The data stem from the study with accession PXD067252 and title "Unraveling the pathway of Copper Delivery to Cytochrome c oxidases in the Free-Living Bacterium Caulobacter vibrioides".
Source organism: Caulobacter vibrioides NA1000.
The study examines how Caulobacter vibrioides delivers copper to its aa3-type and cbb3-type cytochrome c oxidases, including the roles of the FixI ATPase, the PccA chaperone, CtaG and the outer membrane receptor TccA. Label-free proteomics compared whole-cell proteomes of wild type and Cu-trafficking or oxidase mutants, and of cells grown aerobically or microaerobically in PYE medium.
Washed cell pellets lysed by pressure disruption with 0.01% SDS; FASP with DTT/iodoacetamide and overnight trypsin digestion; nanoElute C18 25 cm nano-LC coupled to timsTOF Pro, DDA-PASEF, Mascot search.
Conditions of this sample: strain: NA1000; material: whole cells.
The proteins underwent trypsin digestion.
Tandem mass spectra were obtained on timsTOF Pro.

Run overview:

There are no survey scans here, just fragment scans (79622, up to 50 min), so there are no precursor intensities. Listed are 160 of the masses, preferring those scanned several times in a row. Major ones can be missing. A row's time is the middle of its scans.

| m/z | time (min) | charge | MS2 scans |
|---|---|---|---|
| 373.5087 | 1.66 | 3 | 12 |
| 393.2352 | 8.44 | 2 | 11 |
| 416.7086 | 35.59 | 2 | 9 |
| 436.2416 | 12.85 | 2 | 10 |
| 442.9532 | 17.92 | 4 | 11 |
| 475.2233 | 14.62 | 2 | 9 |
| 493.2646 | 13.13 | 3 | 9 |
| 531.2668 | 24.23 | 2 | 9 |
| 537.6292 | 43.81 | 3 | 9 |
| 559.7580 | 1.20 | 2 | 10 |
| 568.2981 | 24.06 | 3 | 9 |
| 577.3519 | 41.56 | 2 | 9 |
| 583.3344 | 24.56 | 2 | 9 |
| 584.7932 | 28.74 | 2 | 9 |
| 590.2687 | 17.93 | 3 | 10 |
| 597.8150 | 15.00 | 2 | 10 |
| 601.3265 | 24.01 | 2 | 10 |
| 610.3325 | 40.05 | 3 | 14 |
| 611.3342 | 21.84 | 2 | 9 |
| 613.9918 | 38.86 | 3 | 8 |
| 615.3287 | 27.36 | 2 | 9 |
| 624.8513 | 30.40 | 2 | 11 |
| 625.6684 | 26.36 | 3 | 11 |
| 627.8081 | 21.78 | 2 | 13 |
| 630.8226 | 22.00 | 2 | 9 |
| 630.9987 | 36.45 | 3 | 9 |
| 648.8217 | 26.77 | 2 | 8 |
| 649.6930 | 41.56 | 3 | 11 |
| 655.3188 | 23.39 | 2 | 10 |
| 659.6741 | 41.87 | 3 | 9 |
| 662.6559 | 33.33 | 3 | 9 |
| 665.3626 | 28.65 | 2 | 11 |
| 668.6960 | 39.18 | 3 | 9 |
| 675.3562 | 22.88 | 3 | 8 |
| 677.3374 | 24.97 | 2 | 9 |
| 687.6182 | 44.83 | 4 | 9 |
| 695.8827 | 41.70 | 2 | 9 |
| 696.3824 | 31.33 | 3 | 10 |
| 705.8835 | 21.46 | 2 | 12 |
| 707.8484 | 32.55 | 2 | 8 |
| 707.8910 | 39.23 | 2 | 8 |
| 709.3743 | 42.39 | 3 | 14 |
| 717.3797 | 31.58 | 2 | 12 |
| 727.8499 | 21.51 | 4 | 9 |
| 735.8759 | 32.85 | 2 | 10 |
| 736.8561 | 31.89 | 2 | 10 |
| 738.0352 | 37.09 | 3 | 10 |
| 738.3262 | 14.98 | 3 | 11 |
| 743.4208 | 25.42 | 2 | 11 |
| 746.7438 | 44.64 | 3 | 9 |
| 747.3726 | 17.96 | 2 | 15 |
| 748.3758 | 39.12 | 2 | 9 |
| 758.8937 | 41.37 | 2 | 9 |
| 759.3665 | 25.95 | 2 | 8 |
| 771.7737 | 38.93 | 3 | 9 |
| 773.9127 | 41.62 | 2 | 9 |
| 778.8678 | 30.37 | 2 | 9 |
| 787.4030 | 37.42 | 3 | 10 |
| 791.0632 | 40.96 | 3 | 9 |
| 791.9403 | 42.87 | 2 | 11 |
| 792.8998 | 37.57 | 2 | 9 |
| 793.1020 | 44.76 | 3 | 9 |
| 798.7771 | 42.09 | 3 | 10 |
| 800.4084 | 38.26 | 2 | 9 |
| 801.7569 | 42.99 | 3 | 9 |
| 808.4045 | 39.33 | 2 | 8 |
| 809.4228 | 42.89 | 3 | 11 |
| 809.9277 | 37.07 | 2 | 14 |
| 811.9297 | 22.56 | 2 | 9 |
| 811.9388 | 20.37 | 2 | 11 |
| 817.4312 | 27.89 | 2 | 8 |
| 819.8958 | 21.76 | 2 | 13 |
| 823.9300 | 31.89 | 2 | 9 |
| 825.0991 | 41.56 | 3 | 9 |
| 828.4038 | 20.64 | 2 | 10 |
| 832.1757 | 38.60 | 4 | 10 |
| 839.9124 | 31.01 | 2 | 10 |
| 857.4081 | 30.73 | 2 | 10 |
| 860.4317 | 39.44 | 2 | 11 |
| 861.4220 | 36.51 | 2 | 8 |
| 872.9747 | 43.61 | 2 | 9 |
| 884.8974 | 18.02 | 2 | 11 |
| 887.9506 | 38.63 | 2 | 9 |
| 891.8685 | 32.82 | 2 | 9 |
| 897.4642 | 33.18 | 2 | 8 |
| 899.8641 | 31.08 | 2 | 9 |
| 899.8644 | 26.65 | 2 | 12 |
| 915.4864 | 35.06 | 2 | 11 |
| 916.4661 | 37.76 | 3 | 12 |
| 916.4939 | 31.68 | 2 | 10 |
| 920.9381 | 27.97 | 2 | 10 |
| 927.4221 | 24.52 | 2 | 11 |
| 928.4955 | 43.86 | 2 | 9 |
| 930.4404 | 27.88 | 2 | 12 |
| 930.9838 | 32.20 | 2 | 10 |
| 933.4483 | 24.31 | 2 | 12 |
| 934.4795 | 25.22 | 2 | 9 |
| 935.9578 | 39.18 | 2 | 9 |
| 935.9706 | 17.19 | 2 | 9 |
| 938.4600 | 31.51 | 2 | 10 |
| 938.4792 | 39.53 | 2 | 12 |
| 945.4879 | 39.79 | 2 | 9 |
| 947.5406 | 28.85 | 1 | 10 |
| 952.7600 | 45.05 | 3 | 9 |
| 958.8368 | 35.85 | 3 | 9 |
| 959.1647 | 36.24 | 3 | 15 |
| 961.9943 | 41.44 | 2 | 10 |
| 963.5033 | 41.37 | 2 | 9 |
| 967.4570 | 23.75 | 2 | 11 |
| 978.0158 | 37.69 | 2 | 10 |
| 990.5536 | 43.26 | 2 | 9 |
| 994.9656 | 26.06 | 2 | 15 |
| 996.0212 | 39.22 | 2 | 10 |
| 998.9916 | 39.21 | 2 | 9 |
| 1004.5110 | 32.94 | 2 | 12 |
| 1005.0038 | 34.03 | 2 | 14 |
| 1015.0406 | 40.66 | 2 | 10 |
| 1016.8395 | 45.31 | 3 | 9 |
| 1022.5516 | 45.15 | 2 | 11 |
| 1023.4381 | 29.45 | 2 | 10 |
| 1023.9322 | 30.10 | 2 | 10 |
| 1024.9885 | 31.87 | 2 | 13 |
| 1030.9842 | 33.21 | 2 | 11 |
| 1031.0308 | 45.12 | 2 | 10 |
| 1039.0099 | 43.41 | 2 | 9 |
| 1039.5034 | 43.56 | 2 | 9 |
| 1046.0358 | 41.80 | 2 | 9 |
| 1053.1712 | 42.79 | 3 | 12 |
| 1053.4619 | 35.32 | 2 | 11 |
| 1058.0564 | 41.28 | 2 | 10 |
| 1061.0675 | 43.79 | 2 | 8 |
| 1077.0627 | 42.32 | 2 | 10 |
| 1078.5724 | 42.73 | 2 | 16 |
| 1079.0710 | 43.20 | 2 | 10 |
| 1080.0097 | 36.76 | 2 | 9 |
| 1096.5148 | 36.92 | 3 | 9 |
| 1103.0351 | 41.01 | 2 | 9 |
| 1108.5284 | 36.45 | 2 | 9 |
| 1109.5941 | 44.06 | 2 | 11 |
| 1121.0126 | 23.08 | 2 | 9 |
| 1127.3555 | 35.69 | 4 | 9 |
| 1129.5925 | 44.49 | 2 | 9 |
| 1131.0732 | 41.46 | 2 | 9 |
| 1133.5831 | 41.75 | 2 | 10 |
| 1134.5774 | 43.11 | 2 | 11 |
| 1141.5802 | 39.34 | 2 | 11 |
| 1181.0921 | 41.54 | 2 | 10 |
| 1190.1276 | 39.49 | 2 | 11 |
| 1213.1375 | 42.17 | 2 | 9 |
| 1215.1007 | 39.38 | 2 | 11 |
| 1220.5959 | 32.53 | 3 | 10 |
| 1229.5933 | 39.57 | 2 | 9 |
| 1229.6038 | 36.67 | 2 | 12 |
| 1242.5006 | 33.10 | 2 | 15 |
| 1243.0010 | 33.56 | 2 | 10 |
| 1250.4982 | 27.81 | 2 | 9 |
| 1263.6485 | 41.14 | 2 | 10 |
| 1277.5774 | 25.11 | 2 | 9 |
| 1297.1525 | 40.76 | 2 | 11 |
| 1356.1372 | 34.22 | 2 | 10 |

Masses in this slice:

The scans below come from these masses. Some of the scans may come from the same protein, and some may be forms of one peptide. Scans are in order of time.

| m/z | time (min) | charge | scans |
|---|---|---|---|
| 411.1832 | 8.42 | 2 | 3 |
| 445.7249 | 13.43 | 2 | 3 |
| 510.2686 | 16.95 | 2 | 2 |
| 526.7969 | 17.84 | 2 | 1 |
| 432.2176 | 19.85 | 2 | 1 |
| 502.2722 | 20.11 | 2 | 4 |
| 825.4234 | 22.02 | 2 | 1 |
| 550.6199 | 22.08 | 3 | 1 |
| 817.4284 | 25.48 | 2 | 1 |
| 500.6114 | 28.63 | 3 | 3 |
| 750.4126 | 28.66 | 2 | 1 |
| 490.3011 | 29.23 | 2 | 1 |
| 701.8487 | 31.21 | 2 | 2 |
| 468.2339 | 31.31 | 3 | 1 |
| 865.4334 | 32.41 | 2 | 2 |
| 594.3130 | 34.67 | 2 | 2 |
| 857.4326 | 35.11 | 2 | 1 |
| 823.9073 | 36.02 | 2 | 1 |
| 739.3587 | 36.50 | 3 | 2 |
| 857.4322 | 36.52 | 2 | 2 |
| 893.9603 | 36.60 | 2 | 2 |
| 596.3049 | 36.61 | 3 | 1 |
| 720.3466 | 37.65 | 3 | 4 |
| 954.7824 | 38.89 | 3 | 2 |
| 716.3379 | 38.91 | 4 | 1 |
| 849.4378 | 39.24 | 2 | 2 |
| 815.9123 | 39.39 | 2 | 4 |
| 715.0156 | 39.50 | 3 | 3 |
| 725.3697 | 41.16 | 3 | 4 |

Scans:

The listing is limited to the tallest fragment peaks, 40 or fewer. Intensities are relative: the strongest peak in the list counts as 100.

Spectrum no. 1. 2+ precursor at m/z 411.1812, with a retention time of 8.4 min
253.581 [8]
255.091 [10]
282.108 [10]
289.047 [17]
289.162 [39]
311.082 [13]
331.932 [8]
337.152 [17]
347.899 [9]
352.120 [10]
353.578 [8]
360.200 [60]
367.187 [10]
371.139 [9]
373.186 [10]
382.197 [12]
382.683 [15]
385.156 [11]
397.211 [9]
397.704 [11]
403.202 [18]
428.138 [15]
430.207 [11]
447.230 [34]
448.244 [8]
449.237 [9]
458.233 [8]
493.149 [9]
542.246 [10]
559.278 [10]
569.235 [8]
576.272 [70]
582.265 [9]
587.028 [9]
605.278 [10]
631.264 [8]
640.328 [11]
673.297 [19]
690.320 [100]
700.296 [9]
Match: MNESAGGR
Confidence: 99%
Source protein: DUF3429 domain-containing protein (CCNA_02124, A0A0H3C909)
Peaks accounted for: 289.162 [y3 +GGR] | 360.200 [y4 +A] | 447.230 [y5 +S] | 576.272 [y6 +E] | 690.320 [y7 +N] | 430.207 [y5-NH3] | 673.297 [y7-NH3] | 337.152 [y7-NH3^2]

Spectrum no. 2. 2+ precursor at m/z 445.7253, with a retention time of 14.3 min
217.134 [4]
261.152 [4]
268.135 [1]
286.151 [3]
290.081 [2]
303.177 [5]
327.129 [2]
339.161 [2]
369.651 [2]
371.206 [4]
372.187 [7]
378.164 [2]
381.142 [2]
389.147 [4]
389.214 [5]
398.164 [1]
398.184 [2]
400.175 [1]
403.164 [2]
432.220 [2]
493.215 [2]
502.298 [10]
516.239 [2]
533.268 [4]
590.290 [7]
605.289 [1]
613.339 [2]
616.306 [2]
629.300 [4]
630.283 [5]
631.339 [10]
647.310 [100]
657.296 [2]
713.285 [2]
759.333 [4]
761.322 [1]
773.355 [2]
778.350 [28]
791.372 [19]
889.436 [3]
Match: VC(+57.02)ELQGGK
Confidence: 99%
Source protein: ABC-type polysaccharide/polyol phosphate transport system, ATPase component (CCNA_00670, A0A0H3C5B4)
Peaks accounted for: 261.152 [y3 +GGK] | 389.214 [y4 +Q] | 502.298 [y5 +L] | 631.339 [y6 +E] | 791.372 [y7 +C(+57.02)] | 389.147 [b3 +VC(+57.02)E] | 630.283 [b5 +LQ] | 372.187 [y4-NH3] | 613.339 [y6-H2O] | 773.355 [y7-H2O] | 403.164 [internal C(+57.02)EL]
Another precursor seems to contribute: LMGGTEQR, 2+, precursor 446.22. Ions: 303.177 [y2] | 432.220 [y3] | 533.268 [y4] | 590.290 [y5] | 647.310 [y6] | 778.350 [y7]

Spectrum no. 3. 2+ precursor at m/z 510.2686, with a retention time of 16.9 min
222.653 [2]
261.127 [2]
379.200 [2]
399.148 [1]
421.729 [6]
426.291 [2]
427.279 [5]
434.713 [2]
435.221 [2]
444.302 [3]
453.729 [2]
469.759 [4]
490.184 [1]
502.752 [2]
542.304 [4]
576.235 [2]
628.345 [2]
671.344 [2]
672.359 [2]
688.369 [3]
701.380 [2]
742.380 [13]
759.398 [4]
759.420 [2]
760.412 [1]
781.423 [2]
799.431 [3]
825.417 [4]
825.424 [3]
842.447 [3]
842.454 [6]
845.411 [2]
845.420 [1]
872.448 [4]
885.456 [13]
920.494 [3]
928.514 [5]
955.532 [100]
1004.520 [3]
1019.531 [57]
Match: LM(+15.99)AEDIRR
Confidence: 90%
Source protein: Ribose-phosphate pyrophosphokinase (prs, B8GZV1)
Peaks accounted for: 444.302 [y3 +IRR] | 688.369 [y5 +ED] | 759.420 [y6 +A] | 453.729 [y7^2 +M(+15.99)] | 261.127 [b2 +LM(+15.99)] | 576.235 [b5 +AED] | 845.420 [b7 +IR] | 426.291 [y3-H2O] | 427.279 [y3-NH3] | 542.304 [y4-NH3] | 671.344 [y5-NH3] | 742.380 [y6-NH3] | 842.447 [y7-CH4SO] | 421.729 [y7-CH4SO^2] | 781.423 [b7-CH4SO] | 1019.531 [precursor]

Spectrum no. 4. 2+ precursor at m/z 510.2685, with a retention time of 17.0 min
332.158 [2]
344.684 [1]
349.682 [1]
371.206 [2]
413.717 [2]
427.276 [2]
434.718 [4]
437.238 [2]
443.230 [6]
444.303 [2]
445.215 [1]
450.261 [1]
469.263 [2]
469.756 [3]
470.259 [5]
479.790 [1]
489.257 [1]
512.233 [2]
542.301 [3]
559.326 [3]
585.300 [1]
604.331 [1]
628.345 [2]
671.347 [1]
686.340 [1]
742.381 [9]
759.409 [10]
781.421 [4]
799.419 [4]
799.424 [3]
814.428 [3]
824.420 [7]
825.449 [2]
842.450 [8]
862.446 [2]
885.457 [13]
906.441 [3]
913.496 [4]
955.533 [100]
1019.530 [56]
Match: LM(+15.99)AEDIRR
Confidence: 90%
Source protein: Ribose-phosphate pyrophosphokinase (prs, B8GZV1)
Peaks accounted for: 444.303 [y3 +IRR] | 559.326 [y4 +D] | 344.684 [y5^2 +E] | 759.409 [y6 +A] | 906.441 [y7 +M(+15.99)] | 332.158 [b3 +LM(+15.99)A] | 427.276 [y3-NH3] | 542.301 [y4-NH3] | 671.347 [y5-NH3] | 742.381 [y6-NH3] | 371.206 [y6-H2O^2] | 445.215 [y7-NH3^2] | 512.233 [b5-CH4SO] | 1019.530 [precursor]

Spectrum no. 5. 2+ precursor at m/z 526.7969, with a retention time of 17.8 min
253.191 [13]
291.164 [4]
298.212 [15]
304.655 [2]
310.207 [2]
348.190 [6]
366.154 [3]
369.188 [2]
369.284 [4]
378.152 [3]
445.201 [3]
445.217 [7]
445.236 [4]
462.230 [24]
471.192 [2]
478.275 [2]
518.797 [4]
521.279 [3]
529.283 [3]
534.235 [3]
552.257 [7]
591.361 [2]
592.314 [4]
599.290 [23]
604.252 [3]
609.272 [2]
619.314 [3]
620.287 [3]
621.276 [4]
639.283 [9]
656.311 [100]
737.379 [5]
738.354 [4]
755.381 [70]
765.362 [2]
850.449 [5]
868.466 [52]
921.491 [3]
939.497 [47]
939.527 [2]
Match: IALVGHNGSGK
Confidence: 99%
Source protein: ABC-type polysaccharide/polyol phosphate transport system, ATPase component (CCNA_00670, A0A0H3C5B4)
Peaks accounted for: 291.164 [y3 +SGK] | 348.190 [y4 +G] | 462.230 [y5 +N] | 599.290 [y6 +H] | 656.311 [y7 +G] | 755.381 [y8 +V] | 868.466 [y9 +L] | 939.497 [y10 +A] | 298.212 [b3 +IAL] | 591.361 [b6 +VGH] | 445.201 [y5-NH3] | 639.283 [y7-NH3] | 737.379 [y8-H2O] | 738.354 [y8-NH3] | 369.188 [y8-H2O^2] | 850.449 [y9-H2O] | 921.491 [y10-H2O] | 445.236 [b10-NH3^2] | 366.154 [internal GHNG]

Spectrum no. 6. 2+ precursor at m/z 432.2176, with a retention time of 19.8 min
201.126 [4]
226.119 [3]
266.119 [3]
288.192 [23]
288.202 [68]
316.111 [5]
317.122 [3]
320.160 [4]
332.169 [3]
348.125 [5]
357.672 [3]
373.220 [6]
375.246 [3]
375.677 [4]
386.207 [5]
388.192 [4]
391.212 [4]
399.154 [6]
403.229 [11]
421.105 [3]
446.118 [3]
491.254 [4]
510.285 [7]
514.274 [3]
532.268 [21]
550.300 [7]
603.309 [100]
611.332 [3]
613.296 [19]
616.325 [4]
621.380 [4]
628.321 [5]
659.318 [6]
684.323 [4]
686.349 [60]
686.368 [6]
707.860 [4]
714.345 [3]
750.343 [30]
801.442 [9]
Relative to scan 4, the neutral mass is about 156.10 Da lighter. Shifted by that mass: that scan's y3 to 288.202 (y2 here), y4 to 403.229 (y3 here), y6 to 603.309 (y5 here), y7 to 750.343 (y6 here).
Match: LM(+15.99)AEDIR
Confidence: 99%
Source protein: Ribose-phosphate pyrophosphokinase (prs, B8GZV1)
Peaks accounted for: 288.202 [y2 +IR] | 403.229 [y3 +D] | 532.268 [y4 +E] | 603.309 [y5 +A] | 750.343 [y6 +M(+15.99)] | 375.677 [y6^2] | 386.207 [y3-NH3] | 686.349 [y6-CH4SO] | 316.111 [internal AED]

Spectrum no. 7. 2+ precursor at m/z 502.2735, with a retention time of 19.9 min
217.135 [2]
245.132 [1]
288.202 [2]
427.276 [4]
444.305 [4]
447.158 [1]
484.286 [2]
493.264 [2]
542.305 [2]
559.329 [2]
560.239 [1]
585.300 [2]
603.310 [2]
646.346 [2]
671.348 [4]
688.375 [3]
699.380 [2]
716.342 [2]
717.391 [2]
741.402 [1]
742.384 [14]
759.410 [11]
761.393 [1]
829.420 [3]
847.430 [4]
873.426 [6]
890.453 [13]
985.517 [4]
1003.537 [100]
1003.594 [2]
Against scan 4, this peptide measures about 15.99 Da lighter. The peaks in common include that scan's y3, y4 and y6. Shifted by that mass: that scan's y7 to 890.453.
Match: LMAEDIRR
Confidence: 98%
Source protein: Ribose-phosphate pyrophosphokinase (prs, B8GZV1)
Peaks accounted for: 444.305 [y3 +IRR] | 559.329 [y4 +D] | 688.375 [y5 +E] | 759.410 [y6 +A] | 890.453 [y7 +M] | 245.132 [b2 +LM] | 560.239 [b5 +AED] | 829.420 [b7 +IR] | 427.276 [y3-NH3] | 542.305 [y4-NH3] | 671.348 [y5-NH3] | 741.402 [y6-H2O] | 742.384 [y6-NH3] | 873.426 [y7-NH3] | 217.135 [a2] | 493.264 [precursor-H2O^2] | 1003.537 [precursor] | 447.158 [internal MAED]

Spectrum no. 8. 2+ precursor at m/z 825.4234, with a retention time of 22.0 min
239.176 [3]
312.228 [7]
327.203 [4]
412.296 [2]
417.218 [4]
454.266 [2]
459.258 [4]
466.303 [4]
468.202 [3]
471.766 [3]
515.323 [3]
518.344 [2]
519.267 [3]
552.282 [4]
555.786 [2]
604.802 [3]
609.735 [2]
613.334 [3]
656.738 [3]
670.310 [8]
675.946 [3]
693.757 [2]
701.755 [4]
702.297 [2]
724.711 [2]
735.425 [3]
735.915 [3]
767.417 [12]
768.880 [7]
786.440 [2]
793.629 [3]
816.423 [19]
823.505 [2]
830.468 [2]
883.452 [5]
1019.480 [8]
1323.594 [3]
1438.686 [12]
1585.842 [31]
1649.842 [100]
Match: IVVM(+15.99)ATHDHDLVQR
Confidence: 90%
Source protein: ABC-type polysaccharide/polyol phosphate transport system, ATPase component (CCNA_00670, A0A0H3C5B4)
Peaks accounted for: 515.323 [y4] | 767.417 [y6 +HD] | 768.880 [y13^2] | 312.228 [b3 +IVV] | 459.258 [b4 +M(+15.99)] | 466.303 [b5-CH4SO] | 613.334 [b6-H2O] | 816.423 [precursor-H2O^2] | 1649.842 [precursor]

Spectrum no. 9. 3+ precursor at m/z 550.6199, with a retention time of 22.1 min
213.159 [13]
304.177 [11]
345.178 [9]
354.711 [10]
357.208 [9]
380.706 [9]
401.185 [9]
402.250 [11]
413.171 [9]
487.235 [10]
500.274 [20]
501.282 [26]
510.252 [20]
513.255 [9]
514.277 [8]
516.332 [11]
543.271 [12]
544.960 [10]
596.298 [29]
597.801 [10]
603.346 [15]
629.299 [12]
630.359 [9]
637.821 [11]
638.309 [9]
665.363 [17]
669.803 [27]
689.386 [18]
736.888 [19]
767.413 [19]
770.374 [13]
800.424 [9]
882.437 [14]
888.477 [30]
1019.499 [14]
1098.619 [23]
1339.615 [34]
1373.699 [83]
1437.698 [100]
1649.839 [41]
Match: IVVM(+15.99)ATHDHDLVQR
Confidence: 99%
Source protein: ABC-type polysaccharide/polyol phosphate transport system, ATPase component (CCNA_00670, A0A0H3C5B4)
Peaks accounted for: 402.250 [y3 +VQR] | 630.359 [y5 +DL] | 767.413 [y6 +H] | 882.437 [y7 +D] | 1019.499 [y8 +H] | 510.252 [y8^2] | 596.298 [y10^2 +AT] | 669.803 [y11^2 +M(+15.99)] | 1437.698 [y12 +V] | 213.159 [b2 +IV] | 1649.839 [precursor]

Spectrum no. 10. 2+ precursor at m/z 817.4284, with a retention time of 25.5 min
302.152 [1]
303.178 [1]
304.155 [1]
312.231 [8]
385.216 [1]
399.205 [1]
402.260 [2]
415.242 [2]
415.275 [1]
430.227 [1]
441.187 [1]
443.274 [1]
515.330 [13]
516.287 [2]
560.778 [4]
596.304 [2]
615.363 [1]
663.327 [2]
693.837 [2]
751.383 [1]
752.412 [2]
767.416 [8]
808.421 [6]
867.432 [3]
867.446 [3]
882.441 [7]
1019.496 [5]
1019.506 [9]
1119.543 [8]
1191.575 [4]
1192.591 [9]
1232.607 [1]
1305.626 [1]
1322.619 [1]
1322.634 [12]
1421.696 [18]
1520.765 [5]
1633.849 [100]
Against scan 8, this peptide measures about 15.99 Da lighter. The peaks in common include that scan's b3, y4 and y6. Shifted by that mass: that scan's b4 to 443.274.
Match: IVVMATHDHDLVQR
Confidence: 99%
Source protein: ABC-type polysaccharide/polyol phosphate transport system, ATPase component (CCNA_00670, A0A0H3C5B4)
Peaks accounted for: 303.178 [y2 +QR] | 515.330 [y4 +LV] | 767.416 [y6 +HD] | 882.441 [y7 +D] | 1019.506 [y8 +H] | 560.778 [y9^2 +T] | 1191.575 [y10 +A] | 596.304 [y10^2] | 1322.634 [y11 +M] | 1421.696 [y12 +V] | 1520.765 [y13 +V] | 312.231 [b3 +IVV] | 443.274 [b4 +M] | 615.363 [b6 +AT] | 752.412 [b7 +H] | 867.446 [b8 +D] | 1119.543 [b10 +HD] | 1232.607 [b11 +L] | 385.216 [y3-NH3] | 1305.626 [y11-NH3] | 415.275 [a4] | 808.421 [precursor-H2O^2] | 1633.849 [precursor] | 302.152 [internal VMA]

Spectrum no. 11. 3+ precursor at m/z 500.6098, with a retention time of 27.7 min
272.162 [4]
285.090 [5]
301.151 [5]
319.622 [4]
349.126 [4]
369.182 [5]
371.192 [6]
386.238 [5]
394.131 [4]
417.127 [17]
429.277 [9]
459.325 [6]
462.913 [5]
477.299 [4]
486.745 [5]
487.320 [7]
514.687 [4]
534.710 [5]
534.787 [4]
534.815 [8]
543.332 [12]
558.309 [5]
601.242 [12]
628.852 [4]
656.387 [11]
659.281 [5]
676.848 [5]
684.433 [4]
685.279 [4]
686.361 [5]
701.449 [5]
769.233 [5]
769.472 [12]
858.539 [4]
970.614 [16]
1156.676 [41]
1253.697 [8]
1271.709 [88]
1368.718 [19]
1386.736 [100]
Match: LDDADLAIVDKRR
Confidence: 99%
Source protein: Ribose-phosphate pyrophosphokinase (prs, B8GZV1)
Peaks accounted for: 429.277 [y7^2] | 970.614 [y8 +L] | 543.332 [y9^2 +D] | 1156.676 [y10 +A] | 1271.709 [y11 +D] | 1386.736 [y12 +D] | 656.387 [y5-NH3] | 769.472 [y6-NH3] | 477.299 [y8-NH3^2] | 534.815 [y9-NH3^2] | 1253.697 [y11-H2O] | 1368.718 [y12-H2O] | 371.192 [internal ADLA] | 417.127 [internal DDAD]

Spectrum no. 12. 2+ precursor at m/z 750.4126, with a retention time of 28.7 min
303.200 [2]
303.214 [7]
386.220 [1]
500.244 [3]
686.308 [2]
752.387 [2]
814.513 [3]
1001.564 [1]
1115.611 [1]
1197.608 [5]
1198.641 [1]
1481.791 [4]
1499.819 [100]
Match: RLDDADLAIVDKR
Confidence: 90%
Source protein: Ribose-phosphate pyrophosphokinase (prs, B8GZV1)
Peaks accounted for: 303.214 [y2 +KR] | 814.513 [y7] | 1115.611 [y10 +DAD] | 500.244 [b4] | 686.308 [b6 +AD] | 1197.608 [b11] | 1499.819 [precursor]

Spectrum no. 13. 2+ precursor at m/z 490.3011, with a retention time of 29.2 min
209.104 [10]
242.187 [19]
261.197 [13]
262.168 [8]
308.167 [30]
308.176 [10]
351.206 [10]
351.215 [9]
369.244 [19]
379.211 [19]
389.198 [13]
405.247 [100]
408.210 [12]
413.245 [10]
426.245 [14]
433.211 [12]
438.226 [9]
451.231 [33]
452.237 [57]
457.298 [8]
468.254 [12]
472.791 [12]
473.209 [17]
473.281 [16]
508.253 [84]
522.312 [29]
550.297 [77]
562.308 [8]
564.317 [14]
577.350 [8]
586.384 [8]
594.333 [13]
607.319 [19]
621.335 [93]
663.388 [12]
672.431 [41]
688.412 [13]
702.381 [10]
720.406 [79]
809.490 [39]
Match: GLHAELVLK
Confidence: 99%
Source protein: Chitooligosaccharide deacetylase (CCNA_01180, A0A0H3C7H9)
Peaks accounted for: 672.431 [y6] | 809.490 [y7 +H] | 405.247 [y7^2] | 308.176 [b3 +GLH] | 379.211 [b4 +A] | 508.253 [b5 +E] | 621.335 [b6 +L] | 720.406 [b7 +V] | 242.187 [y2-H2O] | 351.215 [a4] | 209.104 [internal HA] | 451.231 [internal LHAE]

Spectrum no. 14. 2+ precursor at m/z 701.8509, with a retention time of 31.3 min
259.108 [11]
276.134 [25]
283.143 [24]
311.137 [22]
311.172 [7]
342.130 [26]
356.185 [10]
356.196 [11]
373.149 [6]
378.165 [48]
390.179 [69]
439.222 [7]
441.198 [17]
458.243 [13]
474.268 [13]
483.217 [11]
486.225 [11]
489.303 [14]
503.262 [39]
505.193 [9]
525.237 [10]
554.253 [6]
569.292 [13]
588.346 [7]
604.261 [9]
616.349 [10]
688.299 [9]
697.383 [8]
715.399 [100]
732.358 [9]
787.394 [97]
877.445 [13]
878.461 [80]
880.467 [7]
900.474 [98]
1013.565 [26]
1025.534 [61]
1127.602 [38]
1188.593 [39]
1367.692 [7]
Match: DVYFYPEDVKK
Confidence: 99%
Source protein: Chitooligosaccharide deacetylase (CCNA_01180, A0A0H3C7H9)
Peaks accounted for: 489.303 [y4] | 715.399 [y6 +PE] | 878.461 [y7 +Y] | 1025.534 [y8 +F] | 1188.593 [y9 +Y] | 378.165 [b3 +DVY] | 525.237 [b4 +F] | 688.299 [b5 +Y] | 697.383 [y6-H2O] | 342.130 [internal PED] | 441.198 [internal PEDV] | 505.193 [internal YPED] | 569.292 [internal PEDVK]
Another precursor seems to contribute: FQNILSPEQQAK, 2+, precursor 701.87. Ions: 276.134 [b2] | 390.179 [b3] | 474.268 [y4] | 503.262 [b4] | 616.349 [b5] | 787.394 [y7] | 900.474 [y8] | 1013.565 [y9] | 1127.602 [y10]

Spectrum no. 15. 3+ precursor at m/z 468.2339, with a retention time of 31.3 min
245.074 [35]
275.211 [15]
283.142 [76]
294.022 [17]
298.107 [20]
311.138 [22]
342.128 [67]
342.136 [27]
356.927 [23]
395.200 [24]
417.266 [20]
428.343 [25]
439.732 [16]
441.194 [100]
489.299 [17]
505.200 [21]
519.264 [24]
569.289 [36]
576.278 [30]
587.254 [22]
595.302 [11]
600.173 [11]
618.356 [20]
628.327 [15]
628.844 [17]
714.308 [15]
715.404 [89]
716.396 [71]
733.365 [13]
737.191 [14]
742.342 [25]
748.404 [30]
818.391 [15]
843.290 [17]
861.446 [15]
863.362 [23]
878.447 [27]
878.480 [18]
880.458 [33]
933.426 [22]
Same neutral mass as scan 14, in a different charge state and at about the same time. The peaks in common include scan 14's y4, y6 and y7.
Match: DVYFYPEDVKK
Confidence: 99%
Source protein: Chitooligosaccharide deacetylase (CCNA_01180, A0A0H3C7H9)
Peaks accounted for: 275.211 [y2 +KK] | 489.299 [y4 +DV] | 618.356 [y5 +E] | 715.404 [y6 +P] | 878.447 [y7 +Y] | 439.732 [y7^2] | 861.446 [y7-NH3]

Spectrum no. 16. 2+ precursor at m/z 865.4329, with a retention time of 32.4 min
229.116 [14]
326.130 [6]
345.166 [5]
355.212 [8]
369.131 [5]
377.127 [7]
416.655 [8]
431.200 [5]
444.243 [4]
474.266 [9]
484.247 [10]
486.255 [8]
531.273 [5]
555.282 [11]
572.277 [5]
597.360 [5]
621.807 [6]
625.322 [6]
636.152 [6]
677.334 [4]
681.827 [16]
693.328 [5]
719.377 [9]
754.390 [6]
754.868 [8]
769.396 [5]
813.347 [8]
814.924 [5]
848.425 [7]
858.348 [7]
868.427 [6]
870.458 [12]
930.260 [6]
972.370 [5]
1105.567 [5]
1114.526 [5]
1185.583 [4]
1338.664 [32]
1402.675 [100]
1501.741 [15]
Match: EVVPM(+15.99)VSEM(+15.99)IVEHAK
Confidence: 90%
Source protein: 3-oxoacyl-(Acyl-carrier-protein) synthase III (CCNA_01509, A0A0H3C9K7)
Peaks accounted for: 355.212 [y3 +HAK] | 484.247 [y4 +E] | 1402.675 [y12] | 1501.741 [y13 +V] | 229.116 [b2 +EV] | 572.277 [b5 +VPM(+15.99)] | 693.328 [y12-NH3^2] | 431.200 [internal PM(+15.99)VS]

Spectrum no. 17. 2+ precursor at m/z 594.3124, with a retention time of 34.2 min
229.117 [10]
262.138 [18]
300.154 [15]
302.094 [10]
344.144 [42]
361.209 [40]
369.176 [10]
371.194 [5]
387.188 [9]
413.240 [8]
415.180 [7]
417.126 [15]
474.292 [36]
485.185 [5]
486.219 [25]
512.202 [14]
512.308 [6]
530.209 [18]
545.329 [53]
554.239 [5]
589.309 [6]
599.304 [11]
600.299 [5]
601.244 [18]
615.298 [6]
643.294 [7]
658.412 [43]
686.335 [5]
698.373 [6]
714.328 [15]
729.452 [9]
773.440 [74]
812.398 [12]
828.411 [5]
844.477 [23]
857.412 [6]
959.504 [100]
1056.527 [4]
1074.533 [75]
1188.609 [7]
Against scan 11, the neutral mass is about 312.20 Da lighter. Moved by the same mass: that scan's y8 to 658.412 (y6 here), y10 to 844.477 (y8 here), y11 to 959.504 (y9 here), y12 to 1074.533 (y10 here).
Match: LDDADLAIVDK
Confidence: 99%
Source protein: Ribose-phosphate pyrophosphokinase (prs, B8GZV1)
Peaks accounted for: 262.138 [y2 +DK] | 361.209 [y3 +V] | 474.292 [y4 +I] | 545.329 [y5 +A] | 658.412 [y6 +L] | 773.440 [y7 +D] | 844.477 [y8 +A] | 959.504 [y9 +D] | 1074.533 [y10 +D] | 229.117 [b2 +LD] | 344.144 [b3 +D] | 415.180 [b4 +A] | 530.209 [b5 +D] | 643.294 [b6 +L] | 714.328 [b7 +A] | 1056.527 [y10-H2O] | 512.202 [b5-H2O] | 387.188 [a4] | 615.298 [a6] | 686.335 [a7] | 300.154 [internal ADL] | 371.194 [internal ADLA] | 413.240 [internal DLAI] | 417.126 [internal DDAD]

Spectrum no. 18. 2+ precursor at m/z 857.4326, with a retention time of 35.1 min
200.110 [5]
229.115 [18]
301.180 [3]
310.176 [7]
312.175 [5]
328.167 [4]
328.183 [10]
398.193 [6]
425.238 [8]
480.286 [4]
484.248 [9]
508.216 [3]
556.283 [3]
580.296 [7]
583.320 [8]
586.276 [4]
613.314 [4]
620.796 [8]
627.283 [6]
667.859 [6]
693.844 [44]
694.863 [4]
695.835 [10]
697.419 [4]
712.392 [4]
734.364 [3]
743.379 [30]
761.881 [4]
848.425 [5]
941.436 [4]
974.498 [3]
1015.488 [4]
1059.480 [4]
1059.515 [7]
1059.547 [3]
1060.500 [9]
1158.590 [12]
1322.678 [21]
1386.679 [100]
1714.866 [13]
Against scan 16, this peptide measures about 16.00 Da lighter. The peaks in common include that scan's b2 and y4. Moved by the same mass: that scan's b5 to 556.283, y12 to 1386.679.
Match: EVVPMVSEM(+15.99)IVEHAK
Confidence: 99%
Source protein: 3-oxoacyl-(Acyl-carrier-protein) synthase III (CCNA_01509, A0A0H3C9K7)
Peaks accounted for: 484.248 [y4] | 583.320 [y5 +V] | 1059.515 [y9] | 1158.590 [y10 +V] | 1386.679 [y12 +PM] | 693.844 [y12^2] | 743.379 [y13^2 +V] | 229.115 [b2 +EV] | 328.183 [b3 +V] | 425.238 [b4 +P] | 556.283 [b5 +M] | 1322.678 [y12-CH4SO] | 734.364 [y13-H2O^2] | 310.176 [b3-H2O] | 848.425 [precursor-H2O^2] | 328.167 [internal VPM]

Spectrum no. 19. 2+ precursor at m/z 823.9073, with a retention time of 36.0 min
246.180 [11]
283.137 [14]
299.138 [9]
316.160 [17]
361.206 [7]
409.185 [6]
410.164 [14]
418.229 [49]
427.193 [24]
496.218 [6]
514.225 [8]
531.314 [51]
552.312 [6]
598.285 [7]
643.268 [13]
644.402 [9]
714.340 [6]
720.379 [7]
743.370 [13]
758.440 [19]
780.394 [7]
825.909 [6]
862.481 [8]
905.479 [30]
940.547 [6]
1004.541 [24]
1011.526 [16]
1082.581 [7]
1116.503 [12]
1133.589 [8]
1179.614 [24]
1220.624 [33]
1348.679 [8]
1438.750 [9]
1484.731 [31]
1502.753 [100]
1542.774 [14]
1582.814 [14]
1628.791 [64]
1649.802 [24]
Match: SGPGQSEVM(+15.99)NIIGDVK
Confidence: 99%
Source protein: Ribose-phosphate pyrophosphokinase (prs, B8GZV1)
Peaks accounted for: 246.180 [y2 +VK] | 361.206 [y3 +D] | 418.229 [y4 +G] | 531.314 [y5 +I] | 644.402 [y6 +I] | 758.440 [y7 +N] | 905.479 [y8 +M(+15.99)] | 1004.541 [y9 +V] | 1133.589 [y10 +E] | 1220.624 [y11 +S] | 1348.679 [y12 +Q] | 1502.753 [y14 +PG] | 780.394 [y15^2 +G] | 299.138 [b4] | 427.193 [b5 +Q] | 514.225 [b6 +S] | 643.268 [b7 +E] | 1116.503 [b11] | 940.547 [y9-CH4SO] | 1438.750 [y14-CH4SO] | 1484.731 [y14-H2O] | 743.370 [y14-NH3^2] | 409.185 [b5-H2O] | 410.164 [b5-NH3] | 496.218 [b6-H2O] | 598.285 [internal PGQSEV]

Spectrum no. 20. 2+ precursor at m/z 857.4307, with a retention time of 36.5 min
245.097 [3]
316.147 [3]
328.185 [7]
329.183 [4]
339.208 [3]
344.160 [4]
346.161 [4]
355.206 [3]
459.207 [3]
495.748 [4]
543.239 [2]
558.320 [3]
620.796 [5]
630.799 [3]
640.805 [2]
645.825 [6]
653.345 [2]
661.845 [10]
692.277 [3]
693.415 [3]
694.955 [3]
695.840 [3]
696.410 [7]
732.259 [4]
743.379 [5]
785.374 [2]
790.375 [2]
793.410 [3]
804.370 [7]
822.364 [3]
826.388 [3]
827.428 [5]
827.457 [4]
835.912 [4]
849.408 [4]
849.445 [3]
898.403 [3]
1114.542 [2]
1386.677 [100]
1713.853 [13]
Same precursor as scan 18. A modification may sit on another residue here, which would move the fragments between the two sites. Shared peaks include that scan's b3, y12 and y13^2.
Match: EVVPM(+15.99)VSEMIVEHAK
Confidence: 90%
Source protein: 3-oxoacyl-(Acyl-carrier-protein) synthase III (CCNA_01509, A0A0H3C9K7)
Peaks accounted for: 355.206 [y3 +HAK] | 696.410 [y6 +IVE] | 827.457 [y7 +M] | 1386.677 [y12] | 743.379 [y13^2 +V] | 328.185 [b3 +EVV] | 653.345 [b6-H2O] | 1713.853 [precursor] | 245.097 [internal PM(+15.99)]

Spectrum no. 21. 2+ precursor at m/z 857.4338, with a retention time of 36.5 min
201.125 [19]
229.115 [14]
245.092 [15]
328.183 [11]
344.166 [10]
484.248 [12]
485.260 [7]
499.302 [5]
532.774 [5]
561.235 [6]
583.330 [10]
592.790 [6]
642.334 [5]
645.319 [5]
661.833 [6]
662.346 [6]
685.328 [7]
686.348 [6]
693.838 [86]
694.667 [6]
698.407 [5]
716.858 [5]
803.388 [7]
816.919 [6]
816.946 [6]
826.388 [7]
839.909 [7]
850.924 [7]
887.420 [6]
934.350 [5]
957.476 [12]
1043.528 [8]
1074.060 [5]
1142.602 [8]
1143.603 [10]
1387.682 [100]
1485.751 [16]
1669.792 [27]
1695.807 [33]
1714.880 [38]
The same precursor as scan 18. A modification may sit on another residue here, which would move the fragments between the two sites. Recurring here: that scan's b2, b3, y4, y5 and y12^2.
Match: EVVPM(+15.99)VSEMIVEHAK
Confidence: 99%
Source protein: 3-oxoacyl-(Acyl-carrier-protein) synthase III (CCNA_01509, A0A0H3C9K7)
Peaks accounted for: 484.248 [y4] | 583.330 [y5 +V] | 1043.528 [y9] | 1142.602 [y10 +V] | 645.319 [y11^2 +M(+15.99)] | 693.838 [y12^2 +P] | 1485.751 [y13 +V] | 229.115 [b2 +EV] | 328.183 [b3 +V] | 887.420 [b8] | 685.328 [y12-NH3^2] | 201.125 [a2] | 344.166 [internal VPM(+15.99)] | 1143.603 [y10 iso1]

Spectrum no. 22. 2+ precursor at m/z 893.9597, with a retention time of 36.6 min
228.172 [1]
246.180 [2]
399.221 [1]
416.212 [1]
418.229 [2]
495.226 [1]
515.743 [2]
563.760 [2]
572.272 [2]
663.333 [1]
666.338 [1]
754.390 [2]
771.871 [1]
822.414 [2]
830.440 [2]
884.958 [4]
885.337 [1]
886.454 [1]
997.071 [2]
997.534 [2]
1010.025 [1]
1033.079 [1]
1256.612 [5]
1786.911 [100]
Compared with scan 19, this peptide measures about 140.10 Da heavier. Recurring here: that scan's y2 and y4. Moved by the same mass: that scan's b11 to 1256.612 (b12 here).
Match: RSGPGQSEVMNIIGDVK
Confidence: 90%
Source protein: Ribose-phosphate pyrophosphokinase (prs, B8GZV1)
Peaks accounted for: 246.180 [y2 +VK] | 418.229 [y4 +GD] | 572.272 [b11^2] | 1256.612 [b12 +I] | 228.172 [y2-H2O] | 563.760 [b11-NH3^2] | 884.958 [precursor-H2O^2] | 1786.911 [precursor]

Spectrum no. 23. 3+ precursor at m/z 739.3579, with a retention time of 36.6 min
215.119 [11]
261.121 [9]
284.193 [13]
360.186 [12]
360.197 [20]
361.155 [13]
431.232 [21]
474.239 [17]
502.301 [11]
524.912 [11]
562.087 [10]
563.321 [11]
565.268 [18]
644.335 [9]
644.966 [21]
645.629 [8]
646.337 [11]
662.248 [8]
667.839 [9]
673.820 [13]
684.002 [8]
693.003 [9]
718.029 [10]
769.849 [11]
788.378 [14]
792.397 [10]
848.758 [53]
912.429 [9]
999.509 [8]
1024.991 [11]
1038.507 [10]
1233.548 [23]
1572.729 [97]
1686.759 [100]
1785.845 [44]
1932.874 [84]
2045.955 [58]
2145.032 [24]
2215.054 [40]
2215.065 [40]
Match: AVLM(+15.99)VNPEIC(+57.02)SGHLNFQDR
Confidence: 99%
Source protein: 3-oxoacyl-(Acyl-carrier-protein) synthase III (CCNA_01509, A0A0H3C9K7)
Peaks accounted for: 565.268 [y4] | 792.397 [y6 +LN] | 1233.548 [y10] | 673.820 [y11^2 +I] | 1572.729 [y13 +PE] | 1686.759 [y14 +N] | 1785.845 [y15 +V] | 1932.874 [y16 +M(+15.99)] | 644.966 [y16^3] | 2045.955 [y17 +L] | 2145.032 [y18 +V] | 284.193 [b3 +AVL] | 431.232 [b4 +M(+15.99)] | 644.335 [b6 +VN] | 912.429 [y7-NH3] | 718.029 [precursor-CH4SO^3] | 360.197 [internal VLM(+15.99)] | 361.155 [internal M(+15.99)VN] | 474.239 [internal LM(+15.99)VN]

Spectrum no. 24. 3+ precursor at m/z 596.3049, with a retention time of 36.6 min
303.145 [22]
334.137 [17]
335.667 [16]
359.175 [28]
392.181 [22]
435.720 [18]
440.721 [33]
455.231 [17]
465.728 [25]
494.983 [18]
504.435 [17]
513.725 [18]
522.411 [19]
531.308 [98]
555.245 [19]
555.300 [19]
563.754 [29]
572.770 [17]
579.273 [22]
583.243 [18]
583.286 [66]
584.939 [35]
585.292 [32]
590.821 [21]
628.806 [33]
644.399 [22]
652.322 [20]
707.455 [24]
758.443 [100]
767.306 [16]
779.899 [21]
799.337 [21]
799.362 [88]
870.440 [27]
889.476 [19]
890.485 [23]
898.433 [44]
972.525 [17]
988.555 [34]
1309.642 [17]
Compared with scan 19, this peptide measures about 140.09 Da heavier. Shared peaks include scan 19's y5, y6 and y7.
Match: RSGPGQSEVMNIIGDVK
Confidence: 90%
Source protein: Ribose-phosphate pyrophosphokinase (prs, B8GZV1)
Peaks accounted for: 531.308 [y5] | 644.399 [y6 +I] | 758.443 [y7 +N] | 889.476 [y8 +M] | 988.555 [y9 +V] | 455.231 [b5] | 583.286 [b6 +Q] | 335.667 [b7^2 +S] | 799.362 [b8 +E] | 898.433 [b9 +V] | 628.806 [b12^2 +MNI] | 652.322 [b7-H2O] | 440.721 [b9-H2O^2] | 563.754 [b11-NH3^2] | 555.300 [a6] | 870.440 [a9] | 359.175 [internal MNI]

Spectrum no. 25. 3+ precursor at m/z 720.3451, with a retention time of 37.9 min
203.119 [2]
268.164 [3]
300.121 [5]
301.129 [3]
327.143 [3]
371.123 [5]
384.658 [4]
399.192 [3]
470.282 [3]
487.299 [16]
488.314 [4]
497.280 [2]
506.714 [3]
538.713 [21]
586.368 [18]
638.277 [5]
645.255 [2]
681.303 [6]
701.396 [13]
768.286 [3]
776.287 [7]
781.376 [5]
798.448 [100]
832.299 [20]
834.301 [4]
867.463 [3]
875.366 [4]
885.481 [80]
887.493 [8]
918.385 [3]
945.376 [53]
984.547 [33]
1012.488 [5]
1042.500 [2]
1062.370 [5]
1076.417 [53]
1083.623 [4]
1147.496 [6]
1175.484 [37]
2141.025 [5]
Match: HYPM(+15.99)GDDLMVVSPDVGGVVR
Confidence: 99%
Source protein: Ribose-phosphate pyrophosphokinase (prs, B8GZV1)
Peaks accounted for: 487.299 [y5] | 586.368 [y6 +V] | 701.396 [y7 +D] | 798.448 [y8 +P] | 885.481 [y9 +S] | 984.547 [y10 +V] | 1083.623 [y11 +V] | 301.129 [b2 +HY] | 832.299 [b7] | 945.376 [b8 +L] | 1076.417 [b9 +M] | 538.713 [b9^2] | 1175.484 [b10 +V] | 681.303 [b12^2 +VS] | 867.463 [y9-H2O] | 1147.496 [a10] | 300.121 [internal SPD] | 645.255 [internal PM(+15.99)GDDL]

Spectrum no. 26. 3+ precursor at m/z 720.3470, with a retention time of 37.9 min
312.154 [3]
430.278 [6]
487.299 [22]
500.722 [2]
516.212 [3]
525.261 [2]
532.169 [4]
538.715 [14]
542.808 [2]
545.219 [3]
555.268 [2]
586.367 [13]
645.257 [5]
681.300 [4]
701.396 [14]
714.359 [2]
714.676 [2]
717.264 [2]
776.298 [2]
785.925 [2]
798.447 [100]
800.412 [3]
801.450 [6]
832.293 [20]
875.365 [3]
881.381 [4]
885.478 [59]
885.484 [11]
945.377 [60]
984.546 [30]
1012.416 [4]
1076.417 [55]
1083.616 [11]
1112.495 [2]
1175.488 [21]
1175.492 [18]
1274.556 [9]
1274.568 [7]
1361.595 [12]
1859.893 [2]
Same precursor as scan 25 and at about the same time. Shared peaks include that scan's b12^2, y5, y6, y7, y8, y9, y10 and y11.
Match: HYPM(+15.99)GDDLMVVSPDVGGVVR
Confidence: 99%
Source protein: Ribose-phosphate pyrophosphokinase (prs, B8GZV1)
Peaks accounted for: 430.278 [y4] | 487.299 [y5 +G] | 586.367 [y6 +V] | 701.396 [y7 +D] | 798.447 [y8 +P] | 885.478 [y9 +S] | 984.546 [y10 +V] | 1083.616 [y11 +V] | 545.219 [b4] | 717.264 [b6 +GD] | 832.293 [b7 +D] | 945.377 [b8 +L] | 1076.417 [b9 +M] | 538.715 [b9^2] | 1175.488 [b10 +V] | 1274.556 [b11 +V] | 1361.595 [b12 +S] | 681.300 [b12^2] | 881.381 [b8-CH4SO] | 1012.416 [b9-CH4SO] | 714.676 [precursor-NH3^3] | 312.154 [internal PDV] | 532.169 [internal PM(+15.99)GDD] | 645.257 [internal PM(+15.99)GDDL]

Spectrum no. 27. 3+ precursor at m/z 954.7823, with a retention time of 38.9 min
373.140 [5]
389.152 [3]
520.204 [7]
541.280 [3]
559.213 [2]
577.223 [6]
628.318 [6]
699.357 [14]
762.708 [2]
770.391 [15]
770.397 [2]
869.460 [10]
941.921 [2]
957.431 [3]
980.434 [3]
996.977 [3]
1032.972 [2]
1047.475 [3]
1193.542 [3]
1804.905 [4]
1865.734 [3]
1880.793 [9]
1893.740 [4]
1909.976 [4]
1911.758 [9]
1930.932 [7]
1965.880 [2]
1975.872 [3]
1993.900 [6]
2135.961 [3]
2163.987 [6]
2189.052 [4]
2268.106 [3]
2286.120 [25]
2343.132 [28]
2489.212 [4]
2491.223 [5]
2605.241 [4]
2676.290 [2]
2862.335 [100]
Match: DAADFGPPTGEAHADIDEAIVAASGATHR
Confidence: 90%
Source protein: Aerobic-type carbon monoxide dehydrogenase, small subunit CoxS (CCNA_00022, A0A0H3C536)
Peaks accounted for: 541.280 [y5] | 628.318 [y6 +S] | 699.357 [y7 +A] | 770.391 [y8 +A] | 869.460 [y9 +V] | 1804.905 [y18] | 2189.052 [y22] | 2286.120 [y23 +P] | 2343.132 [y24 +G] | 2605.241 [y26 +DF] | 2676.290 [y27 +A] | 373.140 [b4] | 520.204 [b5 +F] | 577.223 [b6 +G] | 1880.793 [b19] | 1993.900 [b20 +I] | 2163.987 [b22 +VA] | 2268.106 [y23-H2O] | 559.213 [b6-H2O] | 1975.872 [b20-H2O] | 1965.880 [a20] | 2862.335 [precursor]

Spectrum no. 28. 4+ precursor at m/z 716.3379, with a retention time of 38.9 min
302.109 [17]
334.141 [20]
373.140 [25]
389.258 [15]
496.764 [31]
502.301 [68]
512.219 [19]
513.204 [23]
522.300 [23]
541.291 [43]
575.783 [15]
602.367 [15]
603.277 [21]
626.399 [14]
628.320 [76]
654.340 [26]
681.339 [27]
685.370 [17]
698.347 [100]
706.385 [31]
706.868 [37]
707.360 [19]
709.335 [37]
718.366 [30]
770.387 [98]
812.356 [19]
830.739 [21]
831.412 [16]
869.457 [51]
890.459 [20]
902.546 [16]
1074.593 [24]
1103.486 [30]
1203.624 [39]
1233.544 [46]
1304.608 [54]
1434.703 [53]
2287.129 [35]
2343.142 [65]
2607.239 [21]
Same neutral mass as scan 27, at another charge and at about the same time. The peaks in common include scan 27's b4, y5, y6, y8, y9 and y24.
Match: DAADFGPPTGEAHADIDEAIVAASGATHR
Confidence: 60%
Source protein: Aerobic-type carbon monoxide dehydrogenase, small subunit CoxS (CCNA_00022, A0A0H3C536), if the peptide is right
Peaks accounted for: 541.291 [y5] | 628.320 [y6 +S] | 770.387 [y8 +AA] | 869.457 [y9 +V] | 2343.142 [y24] | 830.739 [y25^3 +F] | 373.140 [b4] | 681.339 [y7-H2O] | 334.141 [internal ADF]

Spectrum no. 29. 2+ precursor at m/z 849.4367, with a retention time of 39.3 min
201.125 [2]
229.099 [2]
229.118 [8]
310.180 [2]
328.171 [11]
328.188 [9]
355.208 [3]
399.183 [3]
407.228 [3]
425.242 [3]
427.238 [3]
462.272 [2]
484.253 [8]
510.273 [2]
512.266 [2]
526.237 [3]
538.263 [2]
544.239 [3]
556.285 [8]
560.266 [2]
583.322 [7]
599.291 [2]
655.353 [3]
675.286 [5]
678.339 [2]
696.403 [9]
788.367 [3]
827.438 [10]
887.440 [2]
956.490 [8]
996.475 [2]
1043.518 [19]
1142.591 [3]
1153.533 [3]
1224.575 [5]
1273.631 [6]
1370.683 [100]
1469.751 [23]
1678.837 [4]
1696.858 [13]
Against scan 20, this peptide measures about 15.99 Da lighter. Shared peaks include scan 20's b3, y3, y6 and y7. Shifted by that mass: scan 20's y12 to 1370.683.
Match: EVVPMVSEMIVEHAK
Confidence: 99%
Source protein: 3-oxoacyl-(Acyl-carrier-protein) synthase III (CCNA_01509, A0A0H3C9K7)
Peaks accounted for: 355.208 [y3 +HAK] | 484.253 [y4 +E] | 583.322 [y5 +V] | 696.403 [y6 +I] | 827.438 [y7 +M] | 956.490 [y8 +E] | 1043.518 [y9 +S] | 1142.591 [y10 +V] | 1273.631 [y11 +M] | 1370.683 [y12 +P] | 1469.751 [y13 +V] | 229.118 [b2 +EV] | 328.188 [b3 +V] | 425.242 [b4 +P] | 556.285 [b5 +M] | 655.353 [b6 +V] | 310.180 [b3-H2O] | 407.228 [b4-H2O] | 538.263 [b5-H2O] | 201.125 [a2] | 229.099 [internal PM] | 328.171 [internal VPM] | 427.238 [internal VVPM] | 675.286 [internal PMVSEM]

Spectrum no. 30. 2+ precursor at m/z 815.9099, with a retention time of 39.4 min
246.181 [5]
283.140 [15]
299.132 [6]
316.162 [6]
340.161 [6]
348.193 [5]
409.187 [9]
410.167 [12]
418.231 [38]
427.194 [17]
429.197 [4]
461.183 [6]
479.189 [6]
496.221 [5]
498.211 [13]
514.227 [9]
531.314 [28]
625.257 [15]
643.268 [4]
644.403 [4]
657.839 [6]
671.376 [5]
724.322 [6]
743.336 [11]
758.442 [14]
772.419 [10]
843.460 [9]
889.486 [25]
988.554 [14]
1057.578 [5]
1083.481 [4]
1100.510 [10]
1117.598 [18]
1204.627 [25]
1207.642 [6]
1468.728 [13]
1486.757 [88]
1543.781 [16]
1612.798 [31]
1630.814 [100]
Against scan 19, the neutral mass is about 15.99 Da lighter. Recurring here: that scan's b5, b6, b7, y2, y4, y5, y6 and y7. Moved by the same mass: that scan's b11 to 1100.510, y8 to 889.486, y9 to 988.554, y10 to 1117.598, y11 to 1204.627.
Match: SGPGQSEVMNIIGDVK
Confidence: 99%
Source protein: Ribose-phosphate pyrophosphokinase (prs, B8GZV1)
Peaks accounted for: 246.181 [y2 +VK] | 418.231 [y4 +GD] | 531.314 [y5 +I] | 644.403 [y6 +I] | 758.442 [y7 +N] | 889.486 [y8 +M] | 988.554 [y9 +V] | 1117.598 [y10 +E] | 1204.627 [y11 +S] | 1486.757 [y14 +PGQ] | 1543.781 [y15 +G] | 299.132 [b4] | 427.194 [b5 +Q] | 514.227 [b6 +S] | 643.268 [b7 +E] | 1100.510 [b11] | 657.839 [y12-H2O^2] | 1468.728 [y14-H2O] | 409.187 [b5-H2O] | 410.167 [b5-NH3] | 496.221 [b6-H2O] | 625.257 [b7-H2O] | 724.322 [b8-H2O] | 1083.481 [b11-NH3] | 1630.814 [precursor] | 283.140 [internal PGQ] | 340.161 [internal GPGQ]
Another precursor seems to contribute: LFSGAVTLATPDQLAK, 2+, precursor 816.45. Ions: 348.193 [b3] | 671.376 [y6] | 772.419 [y7] | 843.460 [y8]

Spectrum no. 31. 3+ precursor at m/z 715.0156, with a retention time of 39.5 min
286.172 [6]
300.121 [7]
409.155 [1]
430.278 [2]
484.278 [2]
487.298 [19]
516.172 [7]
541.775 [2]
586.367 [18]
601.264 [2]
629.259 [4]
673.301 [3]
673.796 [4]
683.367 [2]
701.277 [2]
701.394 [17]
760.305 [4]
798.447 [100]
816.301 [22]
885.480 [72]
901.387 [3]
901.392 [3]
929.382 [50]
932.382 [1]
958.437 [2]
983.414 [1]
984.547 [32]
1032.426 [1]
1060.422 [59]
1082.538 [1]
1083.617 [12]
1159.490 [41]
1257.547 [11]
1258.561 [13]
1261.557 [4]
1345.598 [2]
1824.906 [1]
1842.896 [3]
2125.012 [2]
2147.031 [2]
Against scan 25, this peptide measures about 15.99 Da lighter. Recurring here: scan 25's y5, y6, y7, y8, y9, y10 and y11. Shifted by that mass, divided by the ion's charge: that scan's b7 to 816.301, b8 to 929.382, b9 to 1060.422, b10 to 1159.490, b12^2 to 673.301.
Match: HYPMGDDLMVVSPDVGGVVR
Confidence: 99%
Source protein: Ribose-phosphate pyrophosphokinase (prs, B8GZV1)
Peaks accounted for: 430.278 [y4] | 487.298 [y5 +G] | 586.367 [y6 +V] | 701.394 [y7 +D] | 798.447 [y8 +P] | 885.480 [y9 +S] | 984.547 [y10 +V] | 1083.617 [y11 +V] | 1842.896 [y18] | 701.277 [b6] | 816.301 [b7 +D] | 929.382 [b8 +L] | 1060.422 [b9 +M] | 1159.490 [b10 +V] | 1258.561 [b11 +V] | 1345.598 [b12 +S] | 673.301 [b12^2] | 1824.906 [y18-H2O] | 901.387 [a8] | 1032.426 [a9] | 300.121 [internal SPD] | 516.172 [internal PMGDD] | 629.259 [internal PMGDDL] | 673.796 [b12^2 iso1]

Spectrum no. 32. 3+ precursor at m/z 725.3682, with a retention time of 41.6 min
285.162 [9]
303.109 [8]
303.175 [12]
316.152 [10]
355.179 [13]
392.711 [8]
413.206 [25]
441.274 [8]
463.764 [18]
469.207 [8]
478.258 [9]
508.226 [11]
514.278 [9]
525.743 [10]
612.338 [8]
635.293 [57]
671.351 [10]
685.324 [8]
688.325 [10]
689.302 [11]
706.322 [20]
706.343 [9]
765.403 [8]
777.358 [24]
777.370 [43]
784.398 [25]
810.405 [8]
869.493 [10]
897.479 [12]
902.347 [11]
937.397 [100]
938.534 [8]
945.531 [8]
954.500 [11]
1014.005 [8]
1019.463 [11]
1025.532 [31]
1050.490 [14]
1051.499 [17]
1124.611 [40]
Match: WGKPVSEIGAVIC(+57.02)AASNMQR
Confidence: 99%
Source protein: 3-oxoacyl-(Acyl-carrier-protein) synthase III (CCNA_01509, A0A0H3C9K7)
Peaks accounted for: 303.175 [y2 +QR] | 635.293 [y5 +SNM] | 706.322 [y6 +A] | 777.370 [y7 +A] | 937.397 [y8 +C(+57.02)] | 469.207 [y8^2] | 1050.490 [y9 +I] | 525.743 [y9^2] | 784.398 [b7] | 392.711 [b7^2] | 897.479 [b8 +I] | 954.500 [b9 +G] | 1025.532 [b10 +A] | 1124.611 [b11 +V] | 688.325 [y6-H2O] | 689.302 [y6-NH3] | 355.179 [b3-NH3] | 869.493 [a8] | 316.152 [internal VSE] | 413.206 [internal PVSE] | 1051.499 [y9 iso1]

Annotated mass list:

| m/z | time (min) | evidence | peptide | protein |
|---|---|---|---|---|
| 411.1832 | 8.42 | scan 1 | MNESAGGR | DUF3429 domain-containing protein (A0A0H3C909) |
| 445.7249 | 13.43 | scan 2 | VC(+57.02)ELQGGK | ABC-type polysaccharide/polyol phosphate transport system, ATPase component (A0A0H3C5B4) |
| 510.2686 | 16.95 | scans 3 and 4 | LM(+15.99)AEDIRR | prs |
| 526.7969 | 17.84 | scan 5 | IALVGHNGSGK | ABC-type polysaccharide/polyol phosphate transport system, ATPase component (A0A0H3C5B4) |
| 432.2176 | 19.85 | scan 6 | LM(+15.99)AEDIR | prs |
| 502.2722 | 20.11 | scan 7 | LMAEDIRR | prs |
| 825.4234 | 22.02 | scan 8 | IVVM(+15.99)ATHDHDLVQR | ABC-type polysaccharide/polyol phosphate transport system, ATPase component (A0A0H3C5B4) |
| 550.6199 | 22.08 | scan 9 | IVVM(+15.99)ATHDHDLVQR | ABC-type polysaccharide/polyol phosphate transport system, ATPase component (A0A0H3C5B4) |
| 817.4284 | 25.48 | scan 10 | IVVMATHDHDLVQR | ABC-type polysaccharide/polyol phosphate transport system, ATPase component (A0A0H3C5B4) |
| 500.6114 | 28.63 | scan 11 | LDDADLAIVDKRR | prs |
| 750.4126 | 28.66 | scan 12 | RLDDADLAIVDKR | prs |
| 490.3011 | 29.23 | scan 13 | GLHAELVLK | Chitooligosaccharide deacetylase (A0A0H3C7H9) |
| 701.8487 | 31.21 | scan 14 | DVYFYPEDVKK | Chitooligosaccharide deacetylase (A0A0H3C7H9) |
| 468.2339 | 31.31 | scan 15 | DVYFYPEDVKK | Chitooligosaccharide deacetylase (A0A0H3C7H9) |
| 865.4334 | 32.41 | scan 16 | EVVPM(+15.99)VSEM(+15.99)IVEHAK | 3-oxoacyl-(Acyl-carrier-protein) synthase III (A0A0H3C9K7) |
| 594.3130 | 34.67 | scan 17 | LDDADLAIVDK | prs |
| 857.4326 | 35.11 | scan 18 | EVVPMVSEM(+15.99)IVEHAK | 3-oxoacyl-(Acyl-carrier-protein) synthase III (A0A0H3C9K7) |
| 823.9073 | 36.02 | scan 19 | SGPGQSEVM(+15.99)NIIGDVK | prs |
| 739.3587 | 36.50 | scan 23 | AVLM(+15.99)VNPEIC(+57.02)SGHLNFQDR | 3-oxoacyl-(Acyl-carrier-protein) synthase III (A0A0H3C9K7) |
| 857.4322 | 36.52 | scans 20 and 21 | EVVPM(+15.99)VSEMIVEHAK | 3-oxoacyl-(Acyl-carrier-protein) synthase III (A0A0H3C9K7) |
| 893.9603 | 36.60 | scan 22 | RSGPGQSEVMNIIGDVK | prs |
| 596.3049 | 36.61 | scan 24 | RSGPGQSEVMNIIGDVK | prs |
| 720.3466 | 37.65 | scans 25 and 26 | HYPM(+15.99)GDDLMVVSPDVGGVVR | prs |
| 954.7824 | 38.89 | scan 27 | DAADFGPPTGEAHADIDEAIVAASGATHR | Aerobic-type carbon monoxide dehydrogenase, small subunit CoxS (A0A0H3C536) |
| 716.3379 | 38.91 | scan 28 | DAADFGPPTGEAHADIDEAIVAASGATHR (uncertain) | Aerobic-type carbon monoxide dehydrogenase, small subunit CoxS (A0A0H3C536), if the peptide is right |
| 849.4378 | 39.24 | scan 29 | EVVPMVSEMIVEHAK | 3-oxoacyl-(Acyl-carrier-protein) synthase III (A0A0H3C9K7) |
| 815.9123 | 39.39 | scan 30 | SGPGQSEVMNIIGDVK | prs |
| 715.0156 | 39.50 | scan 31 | HYPMGDDLMVVSPDVGGVVR | prs |
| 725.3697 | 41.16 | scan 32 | WGKPVSEIGAVIC(+57.02)AASNMQR | 3-oxoacyl-(Acyl-carrier-protein) synthase III (A0A0H3C9K7) |

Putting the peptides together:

- Scans 2, 5, 8, 9 and 10: 3 peptides of ABC-type polysaccharide/polyol phosphate transport system, ATPase component (CCNA_00670, A0A0H3C5B4). These scans cover residues 63-73, 206-219 and 224-231 of its 250 residues.
- Scans 3, 4, 6, 7, 11, 12, 17, 19, 22, 24, 25, 26, 30 and 31: 8 peptides of Ribose-phosphate pyrophosphokinase (prs, B8GZV1). These scans cover residues 147-174 and 181-210 of its 312 residues.
- Scans 13, 14 and 15: 2 peptides of Chitooligosaccharide deacetylase (CCNA_01180, A0A0H3C7H9). These scans cover residues 469-477 and 705-715 of its 725 residues.
- Scans 16, 18, 20, 21, 23, 29 and 32: 3 peptides of 3-oxoacyl-(Acyl-carrier-protein) synthase III (CCNA_01509, A0A0H3C9K7). These scans cover residues 111-130, 177-195 and 267-281 of its 371 residues.